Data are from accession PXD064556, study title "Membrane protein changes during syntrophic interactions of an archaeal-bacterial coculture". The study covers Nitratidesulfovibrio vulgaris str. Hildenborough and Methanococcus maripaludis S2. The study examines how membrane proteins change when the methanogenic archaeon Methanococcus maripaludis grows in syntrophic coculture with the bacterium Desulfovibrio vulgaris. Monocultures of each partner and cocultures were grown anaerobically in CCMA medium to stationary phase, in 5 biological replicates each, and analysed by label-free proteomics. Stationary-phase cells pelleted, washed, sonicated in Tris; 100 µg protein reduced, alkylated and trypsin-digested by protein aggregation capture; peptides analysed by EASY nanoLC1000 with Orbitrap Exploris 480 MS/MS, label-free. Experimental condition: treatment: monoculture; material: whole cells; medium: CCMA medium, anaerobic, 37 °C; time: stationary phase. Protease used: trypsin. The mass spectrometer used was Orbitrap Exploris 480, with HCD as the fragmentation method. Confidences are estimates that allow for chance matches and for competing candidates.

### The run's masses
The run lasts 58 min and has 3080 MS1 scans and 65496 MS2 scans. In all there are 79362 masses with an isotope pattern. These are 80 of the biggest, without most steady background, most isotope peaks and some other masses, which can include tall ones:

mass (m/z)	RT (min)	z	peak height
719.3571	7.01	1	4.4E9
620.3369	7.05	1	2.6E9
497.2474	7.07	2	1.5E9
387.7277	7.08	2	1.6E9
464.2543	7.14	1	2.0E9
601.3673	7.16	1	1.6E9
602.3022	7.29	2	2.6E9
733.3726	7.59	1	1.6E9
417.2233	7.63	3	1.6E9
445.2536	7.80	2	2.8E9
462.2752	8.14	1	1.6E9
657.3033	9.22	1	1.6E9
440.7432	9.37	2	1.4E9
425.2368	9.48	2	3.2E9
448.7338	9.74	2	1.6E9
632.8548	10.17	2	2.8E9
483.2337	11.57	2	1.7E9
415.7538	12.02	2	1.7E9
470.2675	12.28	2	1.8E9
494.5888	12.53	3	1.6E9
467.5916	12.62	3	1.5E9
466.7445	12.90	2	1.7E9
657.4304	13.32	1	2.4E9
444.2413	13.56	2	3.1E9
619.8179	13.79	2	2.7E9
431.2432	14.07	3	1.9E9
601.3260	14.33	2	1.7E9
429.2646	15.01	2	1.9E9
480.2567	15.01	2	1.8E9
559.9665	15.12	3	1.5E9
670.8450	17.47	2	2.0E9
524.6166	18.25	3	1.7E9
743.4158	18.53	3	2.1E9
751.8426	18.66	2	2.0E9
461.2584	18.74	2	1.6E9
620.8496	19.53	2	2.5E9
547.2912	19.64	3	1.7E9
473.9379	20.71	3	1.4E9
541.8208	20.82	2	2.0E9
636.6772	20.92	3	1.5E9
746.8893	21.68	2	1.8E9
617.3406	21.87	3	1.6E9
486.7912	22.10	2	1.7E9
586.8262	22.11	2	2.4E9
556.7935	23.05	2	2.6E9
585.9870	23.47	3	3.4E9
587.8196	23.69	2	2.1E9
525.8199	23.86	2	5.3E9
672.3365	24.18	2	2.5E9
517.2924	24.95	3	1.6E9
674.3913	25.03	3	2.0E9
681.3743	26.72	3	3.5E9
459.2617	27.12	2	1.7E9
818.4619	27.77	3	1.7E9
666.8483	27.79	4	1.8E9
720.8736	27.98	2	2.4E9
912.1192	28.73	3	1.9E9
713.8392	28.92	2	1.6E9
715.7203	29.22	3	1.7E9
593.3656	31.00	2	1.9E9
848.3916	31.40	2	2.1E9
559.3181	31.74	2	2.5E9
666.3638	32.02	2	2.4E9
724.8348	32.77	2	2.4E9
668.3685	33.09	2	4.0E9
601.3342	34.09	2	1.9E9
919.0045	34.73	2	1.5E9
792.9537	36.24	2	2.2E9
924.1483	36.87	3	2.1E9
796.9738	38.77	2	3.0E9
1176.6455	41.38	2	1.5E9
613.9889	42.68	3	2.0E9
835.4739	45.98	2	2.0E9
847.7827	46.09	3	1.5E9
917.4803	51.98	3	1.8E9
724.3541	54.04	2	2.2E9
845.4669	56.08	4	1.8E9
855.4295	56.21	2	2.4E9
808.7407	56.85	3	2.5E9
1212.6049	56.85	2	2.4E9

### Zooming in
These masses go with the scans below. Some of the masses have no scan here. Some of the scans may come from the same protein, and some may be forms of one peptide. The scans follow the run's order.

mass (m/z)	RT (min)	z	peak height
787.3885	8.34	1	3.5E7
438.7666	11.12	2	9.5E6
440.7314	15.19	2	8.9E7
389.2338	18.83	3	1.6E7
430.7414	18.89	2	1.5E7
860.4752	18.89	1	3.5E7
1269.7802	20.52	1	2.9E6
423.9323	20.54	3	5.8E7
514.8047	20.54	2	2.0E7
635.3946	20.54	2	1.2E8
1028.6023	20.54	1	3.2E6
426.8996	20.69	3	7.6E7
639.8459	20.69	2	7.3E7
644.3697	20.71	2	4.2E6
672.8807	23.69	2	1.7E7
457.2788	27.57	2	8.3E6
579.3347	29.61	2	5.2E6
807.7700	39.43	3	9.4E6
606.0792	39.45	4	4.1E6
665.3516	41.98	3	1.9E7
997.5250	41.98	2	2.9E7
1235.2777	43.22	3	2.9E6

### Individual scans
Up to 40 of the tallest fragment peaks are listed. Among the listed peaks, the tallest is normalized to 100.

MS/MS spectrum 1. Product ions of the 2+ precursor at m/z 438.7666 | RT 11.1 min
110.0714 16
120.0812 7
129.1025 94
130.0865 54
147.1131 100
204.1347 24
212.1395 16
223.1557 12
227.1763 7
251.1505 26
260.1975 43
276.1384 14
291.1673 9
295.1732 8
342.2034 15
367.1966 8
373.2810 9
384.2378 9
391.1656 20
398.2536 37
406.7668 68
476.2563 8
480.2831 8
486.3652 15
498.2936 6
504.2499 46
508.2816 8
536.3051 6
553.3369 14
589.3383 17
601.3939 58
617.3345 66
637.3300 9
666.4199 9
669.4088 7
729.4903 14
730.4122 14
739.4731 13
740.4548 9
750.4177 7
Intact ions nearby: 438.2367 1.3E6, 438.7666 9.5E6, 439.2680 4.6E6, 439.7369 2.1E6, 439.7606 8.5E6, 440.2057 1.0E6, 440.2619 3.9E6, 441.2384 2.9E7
Ion assignments:
mz,ion
147.1131,y1 +K
260.1975,y2 +I
373.2810,y3 +I
486.3652,y4 +I
601.3939,y5 +D
729.4903,y6 +K
276.1384,b2 +M(ox)K
391.1656,b3 +D
504.2499,b4 +I
617.3345,b5 +I
730.4122,b6 +I
129.1025,y1-H2O
130.0865,y1-NH3
212.1395,b2-CH4SO
553.3369,b5-CH4SO
666.4199,b6-CH4SO
476.2563,a4
589.3383,a5
406.7668,prec-CH4SO 2+
227.1763,int. II
342.2034,int. DII
Best hit: M(ox)KDIIIK
Confidence in the match: 50%
Competing matches: M(ox)KDLIIK, 50%
These differ only by I and L, which have the same mass.
From: UvrABC system protein A (uvrA, Q6LZA0)

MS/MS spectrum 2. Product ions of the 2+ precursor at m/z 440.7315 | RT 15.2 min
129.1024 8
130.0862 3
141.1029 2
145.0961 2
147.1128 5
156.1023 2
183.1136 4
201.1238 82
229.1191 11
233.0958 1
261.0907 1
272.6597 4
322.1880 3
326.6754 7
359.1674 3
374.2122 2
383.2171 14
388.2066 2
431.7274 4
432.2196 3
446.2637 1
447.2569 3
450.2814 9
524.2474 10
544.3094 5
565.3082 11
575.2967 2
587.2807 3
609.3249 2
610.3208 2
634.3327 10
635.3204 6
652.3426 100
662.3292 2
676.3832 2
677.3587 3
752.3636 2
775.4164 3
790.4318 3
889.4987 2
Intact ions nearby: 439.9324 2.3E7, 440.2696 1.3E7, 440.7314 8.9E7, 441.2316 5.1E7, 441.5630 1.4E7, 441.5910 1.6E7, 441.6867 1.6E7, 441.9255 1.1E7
Ion assignments:
mz,ion
147.1128,y1 +K
450.2814,y3 +RF
565.3082,y4 +D
652.3426,y5 +S
326.6754,y5 2+
383.2171,y6 2+ +L
229.1191,b2 +DL
587.2807,b5 +SDR
129.1024,y1-H2O
130.0862,y1-NH3
634.3327,y5-H2O
635.3204,y5-NH3
374.2122,y6-H2O 2+
359.1674,b6-NH3 2+
201.1238,a2
431.7274,prec-H2O 2+
432.2196,prec-NH3 2+
Best hit: DLSDRFK
Confidence in the match: 99%
Competing matches: none
From: Branched-chain-amino-acid aminotransferase (ilvE, Q6M0Y6)
Another precursor seems to contribute: AIHPVTGVPGGVSK, charge 3, m/z 440.26; its peaks: b3 322.1880, y5 447.2569, y6 544.3094, b7 676.3832

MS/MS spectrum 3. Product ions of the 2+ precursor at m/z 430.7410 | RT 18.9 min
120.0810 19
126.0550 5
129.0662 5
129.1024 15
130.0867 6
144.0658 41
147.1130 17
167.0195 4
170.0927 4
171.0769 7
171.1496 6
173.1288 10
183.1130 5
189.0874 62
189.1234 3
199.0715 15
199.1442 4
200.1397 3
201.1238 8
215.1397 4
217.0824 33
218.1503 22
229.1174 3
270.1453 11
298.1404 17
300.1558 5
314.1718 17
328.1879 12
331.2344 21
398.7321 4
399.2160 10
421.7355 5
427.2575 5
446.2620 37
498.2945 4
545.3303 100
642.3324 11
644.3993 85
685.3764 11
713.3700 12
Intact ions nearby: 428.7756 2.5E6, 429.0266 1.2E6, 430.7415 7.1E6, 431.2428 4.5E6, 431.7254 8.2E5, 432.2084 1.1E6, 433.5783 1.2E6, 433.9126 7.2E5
Ion assignments:
mz,ion
147.1130,y1 +K
218.1503,y2 +A
331.2344,y3 +L
446.2620,y4 +D
545.3303,y5 +V
644.3993,y6 +V
217.0824,b2 +DT
129.1024,y1-H2O
130.0867,y1-NH3
200.1397,y2-H2O
201.1238,y2-NH3
199.0715,b2-H2O
298.1404,b3-H2O
189.0874,a2
421.7355,prec-H2O 2+
171.1496,int. VV-CO
199.1442,int. VV
229.1174,int. DL
300.1558,int. DLA
314.1718,int. VVD
328.1879,int. VDL
427.2575,int. VVDL
Best hit: DTVVDLAK
Confidence in the match: 99%
Competing matches: none
From: Branched-chain-amino-acid aminotransferase (ilvE, Q6M0Y6)

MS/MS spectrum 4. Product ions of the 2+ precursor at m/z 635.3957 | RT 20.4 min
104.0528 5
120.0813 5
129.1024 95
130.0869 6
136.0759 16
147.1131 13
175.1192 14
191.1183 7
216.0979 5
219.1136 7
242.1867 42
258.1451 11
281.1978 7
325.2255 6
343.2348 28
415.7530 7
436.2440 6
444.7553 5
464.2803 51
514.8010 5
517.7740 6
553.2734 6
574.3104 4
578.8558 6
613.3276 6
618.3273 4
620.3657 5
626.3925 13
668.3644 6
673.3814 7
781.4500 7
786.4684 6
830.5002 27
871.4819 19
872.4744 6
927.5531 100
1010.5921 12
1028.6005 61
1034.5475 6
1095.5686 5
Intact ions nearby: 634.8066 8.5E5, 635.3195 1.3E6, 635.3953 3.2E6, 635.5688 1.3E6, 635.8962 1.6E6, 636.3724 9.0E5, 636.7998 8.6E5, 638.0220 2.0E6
Ion assignments:
mz,ion
147.1131,y1 +K
620.3657,y6
830.5002,y8 +PL
415.7530,y8 2+
927.5531,y9 +P
464.2803,y9 2+
1028.6005,y10 +T
514.8010,y10 2+
578.8558,y11 2+ +K
242.1867,b2 +IK
343.2348,b3 +T
1010.5921,b10
129.1024,y1-H2O
130.0869,y1-NH3
325.2255,b3-H2O
626.3925,prec-H2O 2+
Best hit: IKTPPLSSSVLK
Confidence in the match: 99%
Competing matches: none
From: Branched-chain-amino-acid aminotransferase (ilvE, Q6M0Y6)

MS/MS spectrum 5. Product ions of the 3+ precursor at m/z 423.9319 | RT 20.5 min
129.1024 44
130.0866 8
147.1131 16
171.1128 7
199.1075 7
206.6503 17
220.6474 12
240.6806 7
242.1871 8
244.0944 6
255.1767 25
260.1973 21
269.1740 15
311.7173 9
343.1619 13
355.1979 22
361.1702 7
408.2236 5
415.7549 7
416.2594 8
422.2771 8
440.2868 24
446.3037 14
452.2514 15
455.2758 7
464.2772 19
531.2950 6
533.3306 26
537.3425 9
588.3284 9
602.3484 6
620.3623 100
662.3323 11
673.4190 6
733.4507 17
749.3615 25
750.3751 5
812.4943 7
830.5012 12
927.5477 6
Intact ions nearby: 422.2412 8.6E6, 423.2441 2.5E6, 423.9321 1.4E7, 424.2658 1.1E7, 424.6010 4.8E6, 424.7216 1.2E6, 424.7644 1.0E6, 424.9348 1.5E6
The same neutral mass as scan 4, at another charge and at about the same time. The peaks in common include scan 4's b2, y1, y6, y8, y8 2+, y9 and y9 2+.
Ion assignments:
mz,ion
147.1131,y1 +K
260.1973,y2 +L
446.3037,y4 +SV
533.3306,y5 +S
620.3623,y6 +S
733.4507,y7 +L
830.5012,y8 +P
415.7549,y8 2+
927.5477,y9 +P
464.2772,y9 2+
242.1871,b2 +IK
440.2868,b4 +TP
220.6474,b4 2+
537.3425,b5 +P
269.1740,b5 2+
129.1024,y1-H2O
130.0866,y1-NH3
602.3484,y6-H2O
812.4943,y8-H2O
455.2758,y9-H2O 2+
422.2771,b4-H2O
171.1128,int. TP-CO
199.1075,int. TP
361.1702,int. SSSV
416.2594,y8 2+ iso1
Best hit: IKTPPLSSSVLK
Confidence in the match: 99%
Competing matches: none
From: Branched-chain-amino-acid aminotransferase (ilvE, Q6M0Y6)

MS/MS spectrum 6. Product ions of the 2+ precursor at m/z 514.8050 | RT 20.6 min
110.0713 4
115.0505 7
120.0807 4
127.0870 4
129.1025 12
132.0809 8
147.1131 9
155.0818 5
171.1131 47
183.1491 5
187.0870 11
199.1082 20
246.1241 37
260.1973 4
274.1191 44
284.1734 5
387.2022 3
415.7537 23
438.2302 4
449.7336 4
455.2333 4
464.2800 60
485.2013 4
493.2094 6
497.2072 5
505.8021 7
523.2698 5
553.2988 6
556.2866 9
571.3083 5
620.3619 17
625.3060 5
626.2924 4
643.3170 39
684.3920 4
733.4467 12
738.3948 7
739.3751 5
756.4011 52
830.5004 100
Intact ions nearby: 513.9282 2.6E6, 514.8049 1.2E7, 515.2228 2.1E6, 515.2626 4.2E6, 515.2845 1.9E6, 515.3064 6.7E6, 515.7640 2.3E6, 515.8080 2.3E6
Compared with scan 5, the neutral mass is about 241.18 Da lighter. Recurring here: scan 5's y1, y2, y6, y7, y8, y8 2+ and y9 2+. Shifted by that mass: scan 5's b4 to 199.1082 (b2 here).
Ion assignments:
mz,ion
147.1131,y1 +K
260.1973,y2 +L
620.3619,y6
733.4467,y7 +L
830.5004,y8 +P
415.7537,y8 2+
464.2800,y9 2+ +P
199.1082,b2 +TP
129.1025,y1-H2O
171.1131,a2
505.8021,prec-H2O 2+
571.3083,int. PLSSSV
Best hit: TPPLSSSVLK
Confidence in the match: 99%
Competing matches: none
From: Branched-chain-amino-acid aminotransferase (ilvE, Q6M0Y6)

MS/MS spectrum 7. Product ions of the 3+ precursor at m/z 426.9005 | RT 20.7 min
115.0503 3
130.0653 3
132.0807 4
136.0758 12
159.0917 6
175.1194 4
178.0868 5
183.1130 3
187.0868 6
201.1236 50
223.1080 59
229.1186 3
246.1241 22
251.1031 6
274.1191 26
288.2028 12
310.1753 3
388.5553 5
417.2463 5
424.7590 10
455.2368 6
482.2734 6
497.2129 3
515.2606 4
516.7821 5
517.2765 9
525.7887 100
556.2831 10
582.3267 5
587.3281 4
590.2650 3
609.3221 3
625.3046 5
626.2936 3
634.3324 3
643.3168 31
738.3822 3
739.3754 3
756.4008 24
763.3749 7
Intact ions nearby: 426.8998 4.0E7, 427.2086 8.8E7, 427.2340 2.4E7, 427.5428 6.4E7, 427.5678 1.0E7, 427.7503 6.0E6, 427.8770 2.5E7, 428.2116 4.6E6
Relative to scan 2, the neutral mass is about 398.23 Da heavier. Shared peaks include scan 2's b2. Moved by the same mass, divided by the ion's charge: that scan's y5 2+ to 525.7887 (y8 2+ here), y6 2+ to 582.3267 (y9 2+ here).
Ion assignments:
mz,ion
175.1194,y1 +R
288.2028,y2 +I
417.2463,y3 +E
424.7590,y6 2+ +RFK
482.2734,y7 2+ +D
525.7887,y8 2+ +S
582.3267,y9 2+ +L
388.5553,y9 3+
229.1186,b2 +DL
516.7821,y8-H2O 2+
517.2765,y8-NH3 2+
201.1236,a2
Best hit: DLSDRFKEIR
Confidence in the match: 99%
Competing matches: none
From: Branched-chain-amino-acid aminotransferase (ilvE, Q6M0Y6)
Another precursor seems to contribute: SYSWLSTGNHK, charge 3, m/z 427.21; its peaks: b2 251.1031, y4 455.2368, y5 556.2831, y6 643.3168, y7 756.4008

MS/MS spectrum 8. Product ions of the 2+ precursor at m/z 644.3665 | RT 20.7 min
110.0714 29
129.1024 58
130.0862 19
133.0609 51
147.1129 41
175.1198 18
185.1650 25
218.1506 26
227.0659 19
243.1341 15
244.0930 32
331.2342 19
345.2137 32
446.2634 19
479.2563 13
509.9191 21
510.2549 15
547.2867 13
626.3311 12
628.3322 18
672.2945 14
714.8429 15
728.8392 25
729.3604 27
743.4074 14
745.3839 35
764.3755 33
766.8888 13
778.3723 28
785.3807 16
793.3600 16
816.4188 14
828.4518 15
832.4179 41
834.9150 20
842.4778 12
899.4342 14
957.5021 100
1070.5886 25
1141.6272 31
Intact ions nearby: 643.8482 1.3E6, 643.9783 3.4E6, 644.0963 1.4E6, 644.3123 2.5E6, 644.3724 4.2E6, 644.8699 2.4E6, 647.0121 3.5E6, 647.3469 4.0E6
Compared with scan 3, the neutral mass is about 427.25 Da heavier. Recurring here: that scan's y1, y2, y3 and y4.
Ion assignments:
mz,ion
147.1129,y1 +K
218.1506,y2 +A
331.2342,y3 +L
446.2634,y4 +D
743.4074,b7
842.4778,b8 +V
957.5021,b9 +D
479.2563,b9 2+
1070.5886,b10 +L
1141.6272,b11 +A
129.1024,y1-H2O
130.0862,y1-NH3
626.3311,b6-H2O
Best hit: GITRDTVVDLAK
Confidence in the match: 90%
Competing matches: none
From: Branched-chain-amino-acid aminotransferase (ilvE, Q6M0Y6)

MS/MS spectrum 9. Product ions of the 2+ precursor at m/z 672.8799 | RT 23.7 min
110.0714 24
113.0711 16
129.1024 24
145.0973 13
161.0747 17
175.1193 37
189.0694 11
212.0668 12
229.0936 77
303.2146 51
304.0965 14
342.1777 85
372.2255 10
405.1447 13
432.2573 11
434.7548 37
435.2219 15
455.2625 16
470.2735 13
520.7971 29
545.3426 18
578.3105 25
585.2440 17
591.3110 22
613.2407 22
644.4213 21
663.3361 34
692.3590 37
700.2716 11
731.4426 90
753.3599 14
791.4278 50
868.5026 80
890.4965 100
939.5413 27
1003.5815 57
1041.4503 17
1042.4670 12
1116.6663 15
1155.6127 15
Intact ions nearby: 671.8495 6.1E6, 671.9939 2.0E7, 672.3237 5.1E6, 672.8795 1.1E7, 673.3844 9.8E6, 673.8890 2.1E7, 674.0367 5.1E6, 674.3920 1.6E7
Ion assignments:
mz,ion
435.2219,y5
591.3110,y7 +GV
692.3590,y8 +T
791.4278,y9 +V
890.4965,y10 +V
1003.5815,y11 +I
1116.6663,y12 +L
229.0936,b2 +NN
342.1777,b3 +L
455.2625,b4 +I
129.1024,y1-H2O
212.0668,b2-NH3
Best hit: NNLIVVTGVSGSGK
Confidence in the match: 99%
Competing matches: none
From: UvrABC system protein A (uvrA, Q6LZA0)

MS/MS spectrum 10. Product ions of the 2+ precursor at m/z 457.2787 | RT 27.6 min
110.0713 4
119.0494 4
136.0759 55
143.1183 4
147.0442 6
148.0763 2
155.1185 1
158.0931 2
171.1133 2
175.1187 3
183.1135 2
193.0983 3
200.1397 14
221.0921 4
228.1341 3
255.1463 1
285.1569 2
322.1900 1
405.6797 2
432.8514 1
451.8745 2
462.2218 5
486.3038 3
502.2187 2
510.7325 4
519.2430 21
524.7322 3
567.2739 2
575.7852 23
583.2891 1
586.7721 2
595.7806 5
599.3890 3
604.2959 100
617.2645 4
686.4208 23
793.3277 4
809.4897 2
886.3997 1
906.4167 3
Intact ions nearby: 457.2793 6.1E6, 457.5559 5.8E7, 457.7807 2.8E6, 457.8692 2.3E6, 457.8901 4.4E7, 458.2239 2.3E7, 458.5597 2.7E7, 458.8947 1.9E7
Ion assignments:
mz,ion
175.1187,y1 +R
486.3038,y4 +TLP
599.3890,y5 +L
686.4208,y6 +S
228.1341,b2 +NI
158.0931,y1-NH3
255.1463,y2-NH3
200.1397,a2
Best hit: NISLTLPR
Confidence in the match: 98%
Competing matches: none
From: UvrABC system protein A (uvrA, Q6LZA0)

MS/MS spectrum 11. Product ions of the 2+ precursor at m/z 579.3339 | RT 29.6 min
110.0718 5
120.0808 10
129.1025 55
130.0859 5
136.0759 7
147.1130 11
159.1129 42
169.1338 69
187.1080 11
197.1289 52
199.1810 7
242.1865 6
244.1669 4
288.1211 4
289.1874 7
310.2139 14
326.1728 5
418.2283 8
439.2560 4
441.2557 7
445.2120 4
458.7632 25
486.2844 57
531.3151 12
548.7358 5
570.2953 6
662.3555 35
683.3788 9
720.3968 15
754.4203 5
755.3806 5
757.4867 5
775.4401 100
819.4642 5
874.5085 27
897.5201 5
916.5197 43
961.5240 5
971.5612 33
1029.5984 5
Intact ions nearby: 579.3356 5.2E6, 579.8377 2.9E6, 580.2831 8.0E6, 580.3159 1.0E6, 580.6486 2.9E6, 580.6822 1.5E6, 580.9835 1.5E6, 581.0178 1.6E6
Ion assignments:
mz,ion
147.1130,y1 +K
289.1874,y3 +AA
418.2283,y4 +E
531.3151,y5 +I
662.3555,y6 +M
775.4401,y7 +I
874.5085,y8 +V
971.5612,y9 +P
486.2844,y9 2+
187.1080,b2 +SV
129.1025,y1-H2O
130.0859,y1-NH3
159.1129,a2
169.1338,int. VP-CO
197.1289,int. VP
310.2139,int. PVI
441.2557,int. PVIM
445.2120,int. MIEA
683.3788,int. PVIMIE
Best hit: SVPVIMIEAAK
Confidence in the match: 99%
Competing matches: none
From: Transport permease protein (MMP1197, Q6LXZ6)
Another precursor seems to contribute: KLPVIEMLSK, charge 2, m/z 579.35; its peaks: b2 242.1865, y6 720.3968, y7 819.4642, y8 916.5197, y9 1029.5984

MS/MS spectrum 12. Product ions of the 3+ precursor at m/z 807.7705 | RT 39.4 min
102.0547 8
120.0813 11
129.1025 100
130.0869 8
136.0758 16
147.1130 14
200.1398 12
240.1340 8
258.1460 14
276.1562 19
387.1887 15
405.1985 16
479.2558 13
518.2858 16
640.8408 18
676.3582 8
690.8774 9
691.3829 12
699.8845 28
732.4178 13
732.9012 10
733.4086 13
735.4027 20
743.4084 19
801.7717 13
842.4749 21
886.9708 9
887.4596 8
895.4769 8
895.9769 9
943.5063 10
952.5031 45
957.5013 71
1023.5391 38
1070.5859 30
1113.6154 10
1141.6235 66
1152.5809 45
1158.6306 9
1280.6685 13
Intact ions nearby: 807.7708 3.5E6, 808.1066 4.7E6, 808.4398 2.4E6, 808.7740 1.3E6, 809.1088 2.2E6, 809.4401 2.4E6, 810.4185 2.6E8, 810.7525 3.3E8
Relative to scan 8, this peptide measures about 1133.57 Da heavier. Shared peaks include that scan's b7, b8, b9, b9 2+, b10, b11 and y1.
Ion assignments:
mz,ion
147.1130,y1 +K
276.1562,y2 +E
405.1985,y3 +E
518.2858,y4 +I
732.4178,y6 +TI
895.4769,y7 +Y
952.5031,y8 +G
1023.5391,y9 +A
1152.5809,y10 +E
1280.6685,y11 +K
640.8408,y11 2+
676.3582,y12 2+ +A
732.9012,y13 2+ +L
743.4084,b7
842.4749,b8 +V
957.5013,b9 +D
479.2558,b9 2+
1070.5859,b10 +L
1141.6235,b11 +A
699.8845,b13 2+ +KE
735.4027,b14 2+ +A
895.9769,b17 2+ +GYT
129.1025,y1-H2O
130.0869,y1-NH3
258.1460,y2-H2O
387.1887,y3-H2O
690.8774,b13-H2O 2+
886.9708,b17-H2O 2+
887.4596,b17-NH3 2+
943.5063,b18-H2O 2+
801.7717,prec-H2O 3+
200.1398,int. AK
102.0547,imm(E)
136.0758,imm(Y)
691.3829,b13-H2O 2+ iso1
733.4086,y13 2+ iso1
Best hit: GITRDTVVDLAKEAGYTIIEEK
Confidence in the match: 99%
Competing matches: none
From: Branched-chain-amino-acid aminotransferase (ilvE, Q6M0Y6)

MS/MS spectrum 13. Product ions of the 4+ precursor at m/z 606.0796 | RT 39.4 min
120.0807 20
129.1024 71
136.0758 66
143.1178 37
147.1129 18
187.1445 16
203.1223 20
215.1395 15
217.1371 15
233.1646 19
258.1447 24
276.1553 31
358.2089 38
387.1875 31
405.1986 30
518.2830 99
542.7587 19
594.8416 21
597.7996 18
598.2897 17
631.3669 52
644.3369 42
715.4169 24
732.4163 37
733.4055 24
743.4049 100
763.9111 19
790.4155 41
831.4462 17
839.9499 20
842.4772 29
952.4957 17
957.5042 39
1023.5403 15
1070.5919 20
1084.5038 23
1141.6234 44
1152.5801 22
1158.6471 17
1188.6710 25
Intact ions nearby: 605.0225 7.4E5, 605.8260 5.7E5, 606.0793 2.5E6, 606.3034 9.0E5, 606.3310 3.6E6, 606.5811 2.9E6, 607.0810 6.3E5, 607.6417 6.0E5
Same neutral mass as scan 12, in a different charge state and at about the same time. The peaks in common include scan 12's y1, y2, y3, y4, y6, y8, y9 and y10.
Ion assignments:
mz,ion
147.1129,y1 +K
276.1553,y2 +E
405.1986,y3 +E
518.2830,y4 +I
631.3669,y5 +I
732.4163,y6 +T
952.4957,y8 +GY
1023.5403,y9 +A
1152.5801,y10 +E
790.4155,y14 2+
839.9499,y15 2+ +V
644.3369,b6
743.4049,b7 +V
842.4772,b8 +V
957.5042,b9 +D
1070.5919,b10 +L
1141.6234,b11 +A
763.9111,b15 2+
129.1024,y1-H2O
258.1447,y2-H2O
387.1875,y3-H2O
143.1178,a2
187.1445,int. IT-CO
215.1395,int. IT
136.0758,imm(Y)
Best hit: GITRDTVVDLAKEAGYTIIEEK
Confidence in the match: 99%
Competing matches: none
From: Branched-chain-amino-acid aminotransferase (ilvE, Q6M0Y6)

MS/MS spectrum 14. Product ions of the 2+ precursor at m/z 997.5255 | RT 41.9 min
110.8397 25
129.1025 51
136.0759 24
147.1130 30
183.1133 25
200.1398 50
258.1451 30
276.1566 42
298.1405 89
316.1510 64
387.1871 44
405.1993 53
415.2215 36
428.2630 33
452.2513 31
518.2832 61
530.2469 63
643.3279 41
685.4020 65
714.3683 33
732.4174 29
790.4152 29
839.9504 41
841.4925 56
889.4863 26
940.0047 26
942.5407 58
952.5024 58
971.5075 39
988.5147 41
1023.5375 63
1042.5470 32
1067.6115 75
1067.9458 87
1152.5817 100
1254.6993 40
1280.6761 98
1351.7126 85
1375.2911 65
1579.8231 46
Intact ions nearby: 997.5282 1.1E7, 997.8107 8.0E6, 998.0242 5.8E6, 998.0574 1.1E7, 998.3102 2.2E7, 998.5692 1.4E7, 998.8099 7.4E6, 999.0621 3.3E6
Against scan 13, this peptide measures about 427.25 Da lighter. Recurring here: scan 13's y3, y4, y6, y8, y9, y10, y14 2+ and y15 2+. Shifted by that mass: that scan's b7 to 316.1510 (b3 here), b8 to 415.2215 (b4 here), b9 to 530.2469 (b5 here), b10 to 643.3279 (b6 here), b11 to 714.3683 (b7 here).
Ion assignments:
mz,ion
147.1130,y1 +K
276.1566,y2 +E
405.1993,y3 +E
518.2832,y4 +I
732.4174,y6 +TI
952.5024,y8 +GY
1023.5375,y9 +A
1152.5817,y10 +E
1280.6761,y11 +K
1351.7126,y12 +A
1579.8231,y14 +DL
790.4152,y14 2+
839.9504,y15 2+ +V
889.4863,y16 2+ +V
940.0047,y17 2+ +T
316.1510,b3 +DTV
415.2215,b4 +V
530.2469,b5 +D
643.3279,b6 +L
714.3683,b7 +A
971.5075,b9 +KE
1042.5470,b10 +A
129.1025,y1-H2O
258.1451,y2-H2O
387.1871,y3-H2O
298.1405,b3-H2O
988.5147,prec-H2O 2+
200.1398,int. AK
136.0759,imm(Y)
Best hit: DTVVDLAKEAGYTIIEEK
Confidence in the match: 99%
Competing matches: none
From: Branched-chain-amino-acid aminotransferase (ilvE, Q6M0Y6)

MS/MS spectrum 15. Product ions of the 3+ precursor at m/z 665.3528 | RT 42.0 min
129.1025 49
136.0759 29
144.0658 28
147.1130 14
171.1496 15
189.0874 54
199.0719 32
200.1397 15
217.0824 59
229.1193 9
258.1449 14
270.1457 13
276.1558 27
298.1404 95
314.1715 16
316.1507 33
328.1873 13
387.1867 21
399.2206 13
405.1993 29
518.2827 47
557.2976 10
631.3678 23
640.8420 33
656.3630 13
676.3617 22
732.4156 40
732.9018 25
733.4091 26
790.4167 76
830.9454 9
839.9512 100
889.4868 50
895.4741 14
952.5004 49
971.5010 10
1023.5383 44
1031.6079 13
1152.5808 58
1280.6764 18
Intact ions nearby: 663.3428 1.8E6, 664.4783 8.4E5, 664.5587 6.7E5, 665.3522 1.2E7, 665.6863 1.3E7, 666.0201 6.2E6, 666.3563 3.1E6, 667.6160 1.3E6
The same neutral mass as scan 14, in a different charge state and at about the same time. Shared peaks include that scan's y6, y8, y9, y10, y11, y14 2+, y15 2+ and y16 2+.
Ion assignments:
mz,ion
147.1130,y1 +K
276.1558,y2 +E
405.1993,y3 +E
518.2827,y4 +I
631.3678,y5 +I
732.4156,y6 +T
895.4741,y7 +Y
952.5004,y8 +G
1023.5383,y9 +A
1152.5808,y10 +E
1280.6764,y11 +K
640.8420,y11 2+
676.3617,y12 2+ +A
732.9018,y13 2+ +L
790.4167,y14 2+ +D
839.9512,y15 2+ +V
889.4868,y16 2+ +V
217.0824,b2 +DT
316.1507,b3 +V
971.5010,b9
129.1025,y1-H2O
258.1449,y2-H2O
387.1867,y3-H2O
830.9454,y15-H2O 2+
199.0719,b2-H2O
298.1404,b3-H2O
189.0874,a2
200.1397,int. AK
229.1193,int. DL
314.1715,int. VVD
328.1873,int. VDL
136.0759,imm(Y)
733.4091,y13 2+ iso1
Best hit: DTVVDLAKEAGYTIIEEK
Confidence in the match: 99%
Competing matches: none
From: Branched-chain-amino-acid aminotransferase (ilvE, Q6M0Y6)

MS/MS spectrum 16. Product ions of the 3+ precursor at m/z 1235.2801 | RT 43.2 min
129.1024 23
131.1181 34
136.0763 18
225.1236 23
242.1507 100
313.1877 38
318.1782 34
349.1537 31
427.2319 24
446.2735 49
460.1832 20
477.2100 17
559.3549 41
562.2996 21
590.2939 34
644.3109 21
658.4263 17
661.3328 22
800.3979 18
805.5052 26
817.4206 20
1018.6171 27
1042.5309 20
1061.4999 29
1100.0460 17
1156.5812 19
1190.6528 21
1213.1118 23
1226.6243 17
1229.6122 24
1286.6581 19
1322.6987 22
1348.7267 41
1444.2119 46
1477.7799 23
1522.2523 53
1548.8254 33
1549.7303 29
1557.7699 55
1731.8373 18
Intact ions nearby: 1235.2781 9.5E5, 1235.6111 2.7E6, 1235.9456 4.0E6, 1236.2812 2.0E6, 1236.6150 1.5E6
Ion assignments:
mz,ion
318.1782,y3 +NGK
446.2735,y4 +K
559.3549,y5 +I
658.4263,y6 +V
805.5052,y7 +F
1018.6171,y9 +NV
1190.6528,y11 +GD
1348.7267,y13 +GT
1477.7799,y14 +E
1548.8254,y15 +A
1042.5309,y20 2+
1100.0460,y21 2+ +D
1156.5812,y22 2+ +L
1213.1118,y23 2+ +L
1286.6581,y24 2+ +F
1444.2119,y27 2+ +DEA
1522.2523,y29 2+ +GV
1557.7699,y30 2+ +A
1731.8373,y33 2+ +ANY
242.1507,b2 +IQ
313.1877,b3 +A
427.2319,b4 +N
590.2939,b5 +Y
661.3328,b6 +A
817.4206,b8 +GV
1061.4999,b10 +DE
129.1024,y1-H2O
225.1236,b2-NH3
644.3109,b6-NH3
800.3979,b8-NH3
562.2996,a5
1229.6122,prec-NH3 3+
349.1537,int. ANY
477.2100,int. QANY
136.0763,imm(Y)
Best hit: IQANYAGVDEAFLLDSEGYVAEGTGDNVFVIKNGK
Confidence in the match: 99%
Competing matches: none
From: Branched-chain-amino-acid aminotransferase (ilvE, Q6M0Y6)

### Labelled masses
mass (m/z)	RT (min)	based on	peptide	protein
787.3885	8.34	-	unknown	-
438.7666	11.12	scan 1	M(ox)KDIIIK (I or L uncertain)	uvrA
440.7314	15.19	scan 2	DLSDRFK	ilvE
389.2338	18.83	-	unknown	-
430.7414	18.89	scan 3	DTVVDLAK	ilvE
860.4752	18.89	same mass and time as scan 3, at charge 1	DTVVDLAK	ilvE
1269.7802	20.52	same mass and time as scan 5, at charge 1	IKTPPLSSSVLK	ilvE
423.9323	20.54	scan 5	IKTPPLSSSVLK	ilvE
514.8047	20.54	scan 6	TPPLSSSVLK	ilvE
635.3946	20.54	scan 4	IKTPPLSSSVLK	ilvE
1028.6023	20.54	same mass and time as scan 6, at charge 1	TPPLSSSVLK	ilvE
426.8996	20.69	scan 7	DLSDRFKEIR	ilvE
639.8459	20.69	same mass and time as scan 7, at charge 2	DLSDRFKEIR	ilvE
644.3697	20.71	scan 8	GITRDTVVDLAK	ilvE
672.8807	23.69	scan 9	NNLIVVTGVSGSGK	uvrA
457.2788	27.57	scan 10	NISLTLPR	uvrA
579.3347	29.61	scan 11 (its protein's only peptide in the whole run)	SVPVIMIEAAK	Transport permease protein (Q6LXZ6) (rests on one peptide)
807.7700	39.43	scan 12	GITRDTVVDLAKEAGYTIIEEK	ilvE
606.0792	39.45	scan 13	GITRDTVVDLAKEAGYTIIEEK	ilvE
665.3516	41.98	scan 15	DTVVDLAKEAGYTIIEEK	ilvE
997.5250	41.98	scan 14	DTVVDLAKEAGYTIIEEK	ilvE
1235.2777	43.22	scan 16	IQANYAGVDEAFLLDSEGYVAEGTGDNVFVIKNGK	ilvE

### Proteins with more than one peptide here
- Scans 1, 9 and 10: 3 peptides of UvrABC system protein A (uvrA, Q6LZA0). These scans cover residues 1-7 and 16-37 of its 951 residues.
- Scans 2, 3, 4, 5, 6, 7, 8, 12, 13, 14, 15 and 16: 9 peptides of Branched-chain-amino-acid aminotransferase (ilvE, Q6M0Y6). These scans cover residues 158-226 and 269-278 of its 287 residues.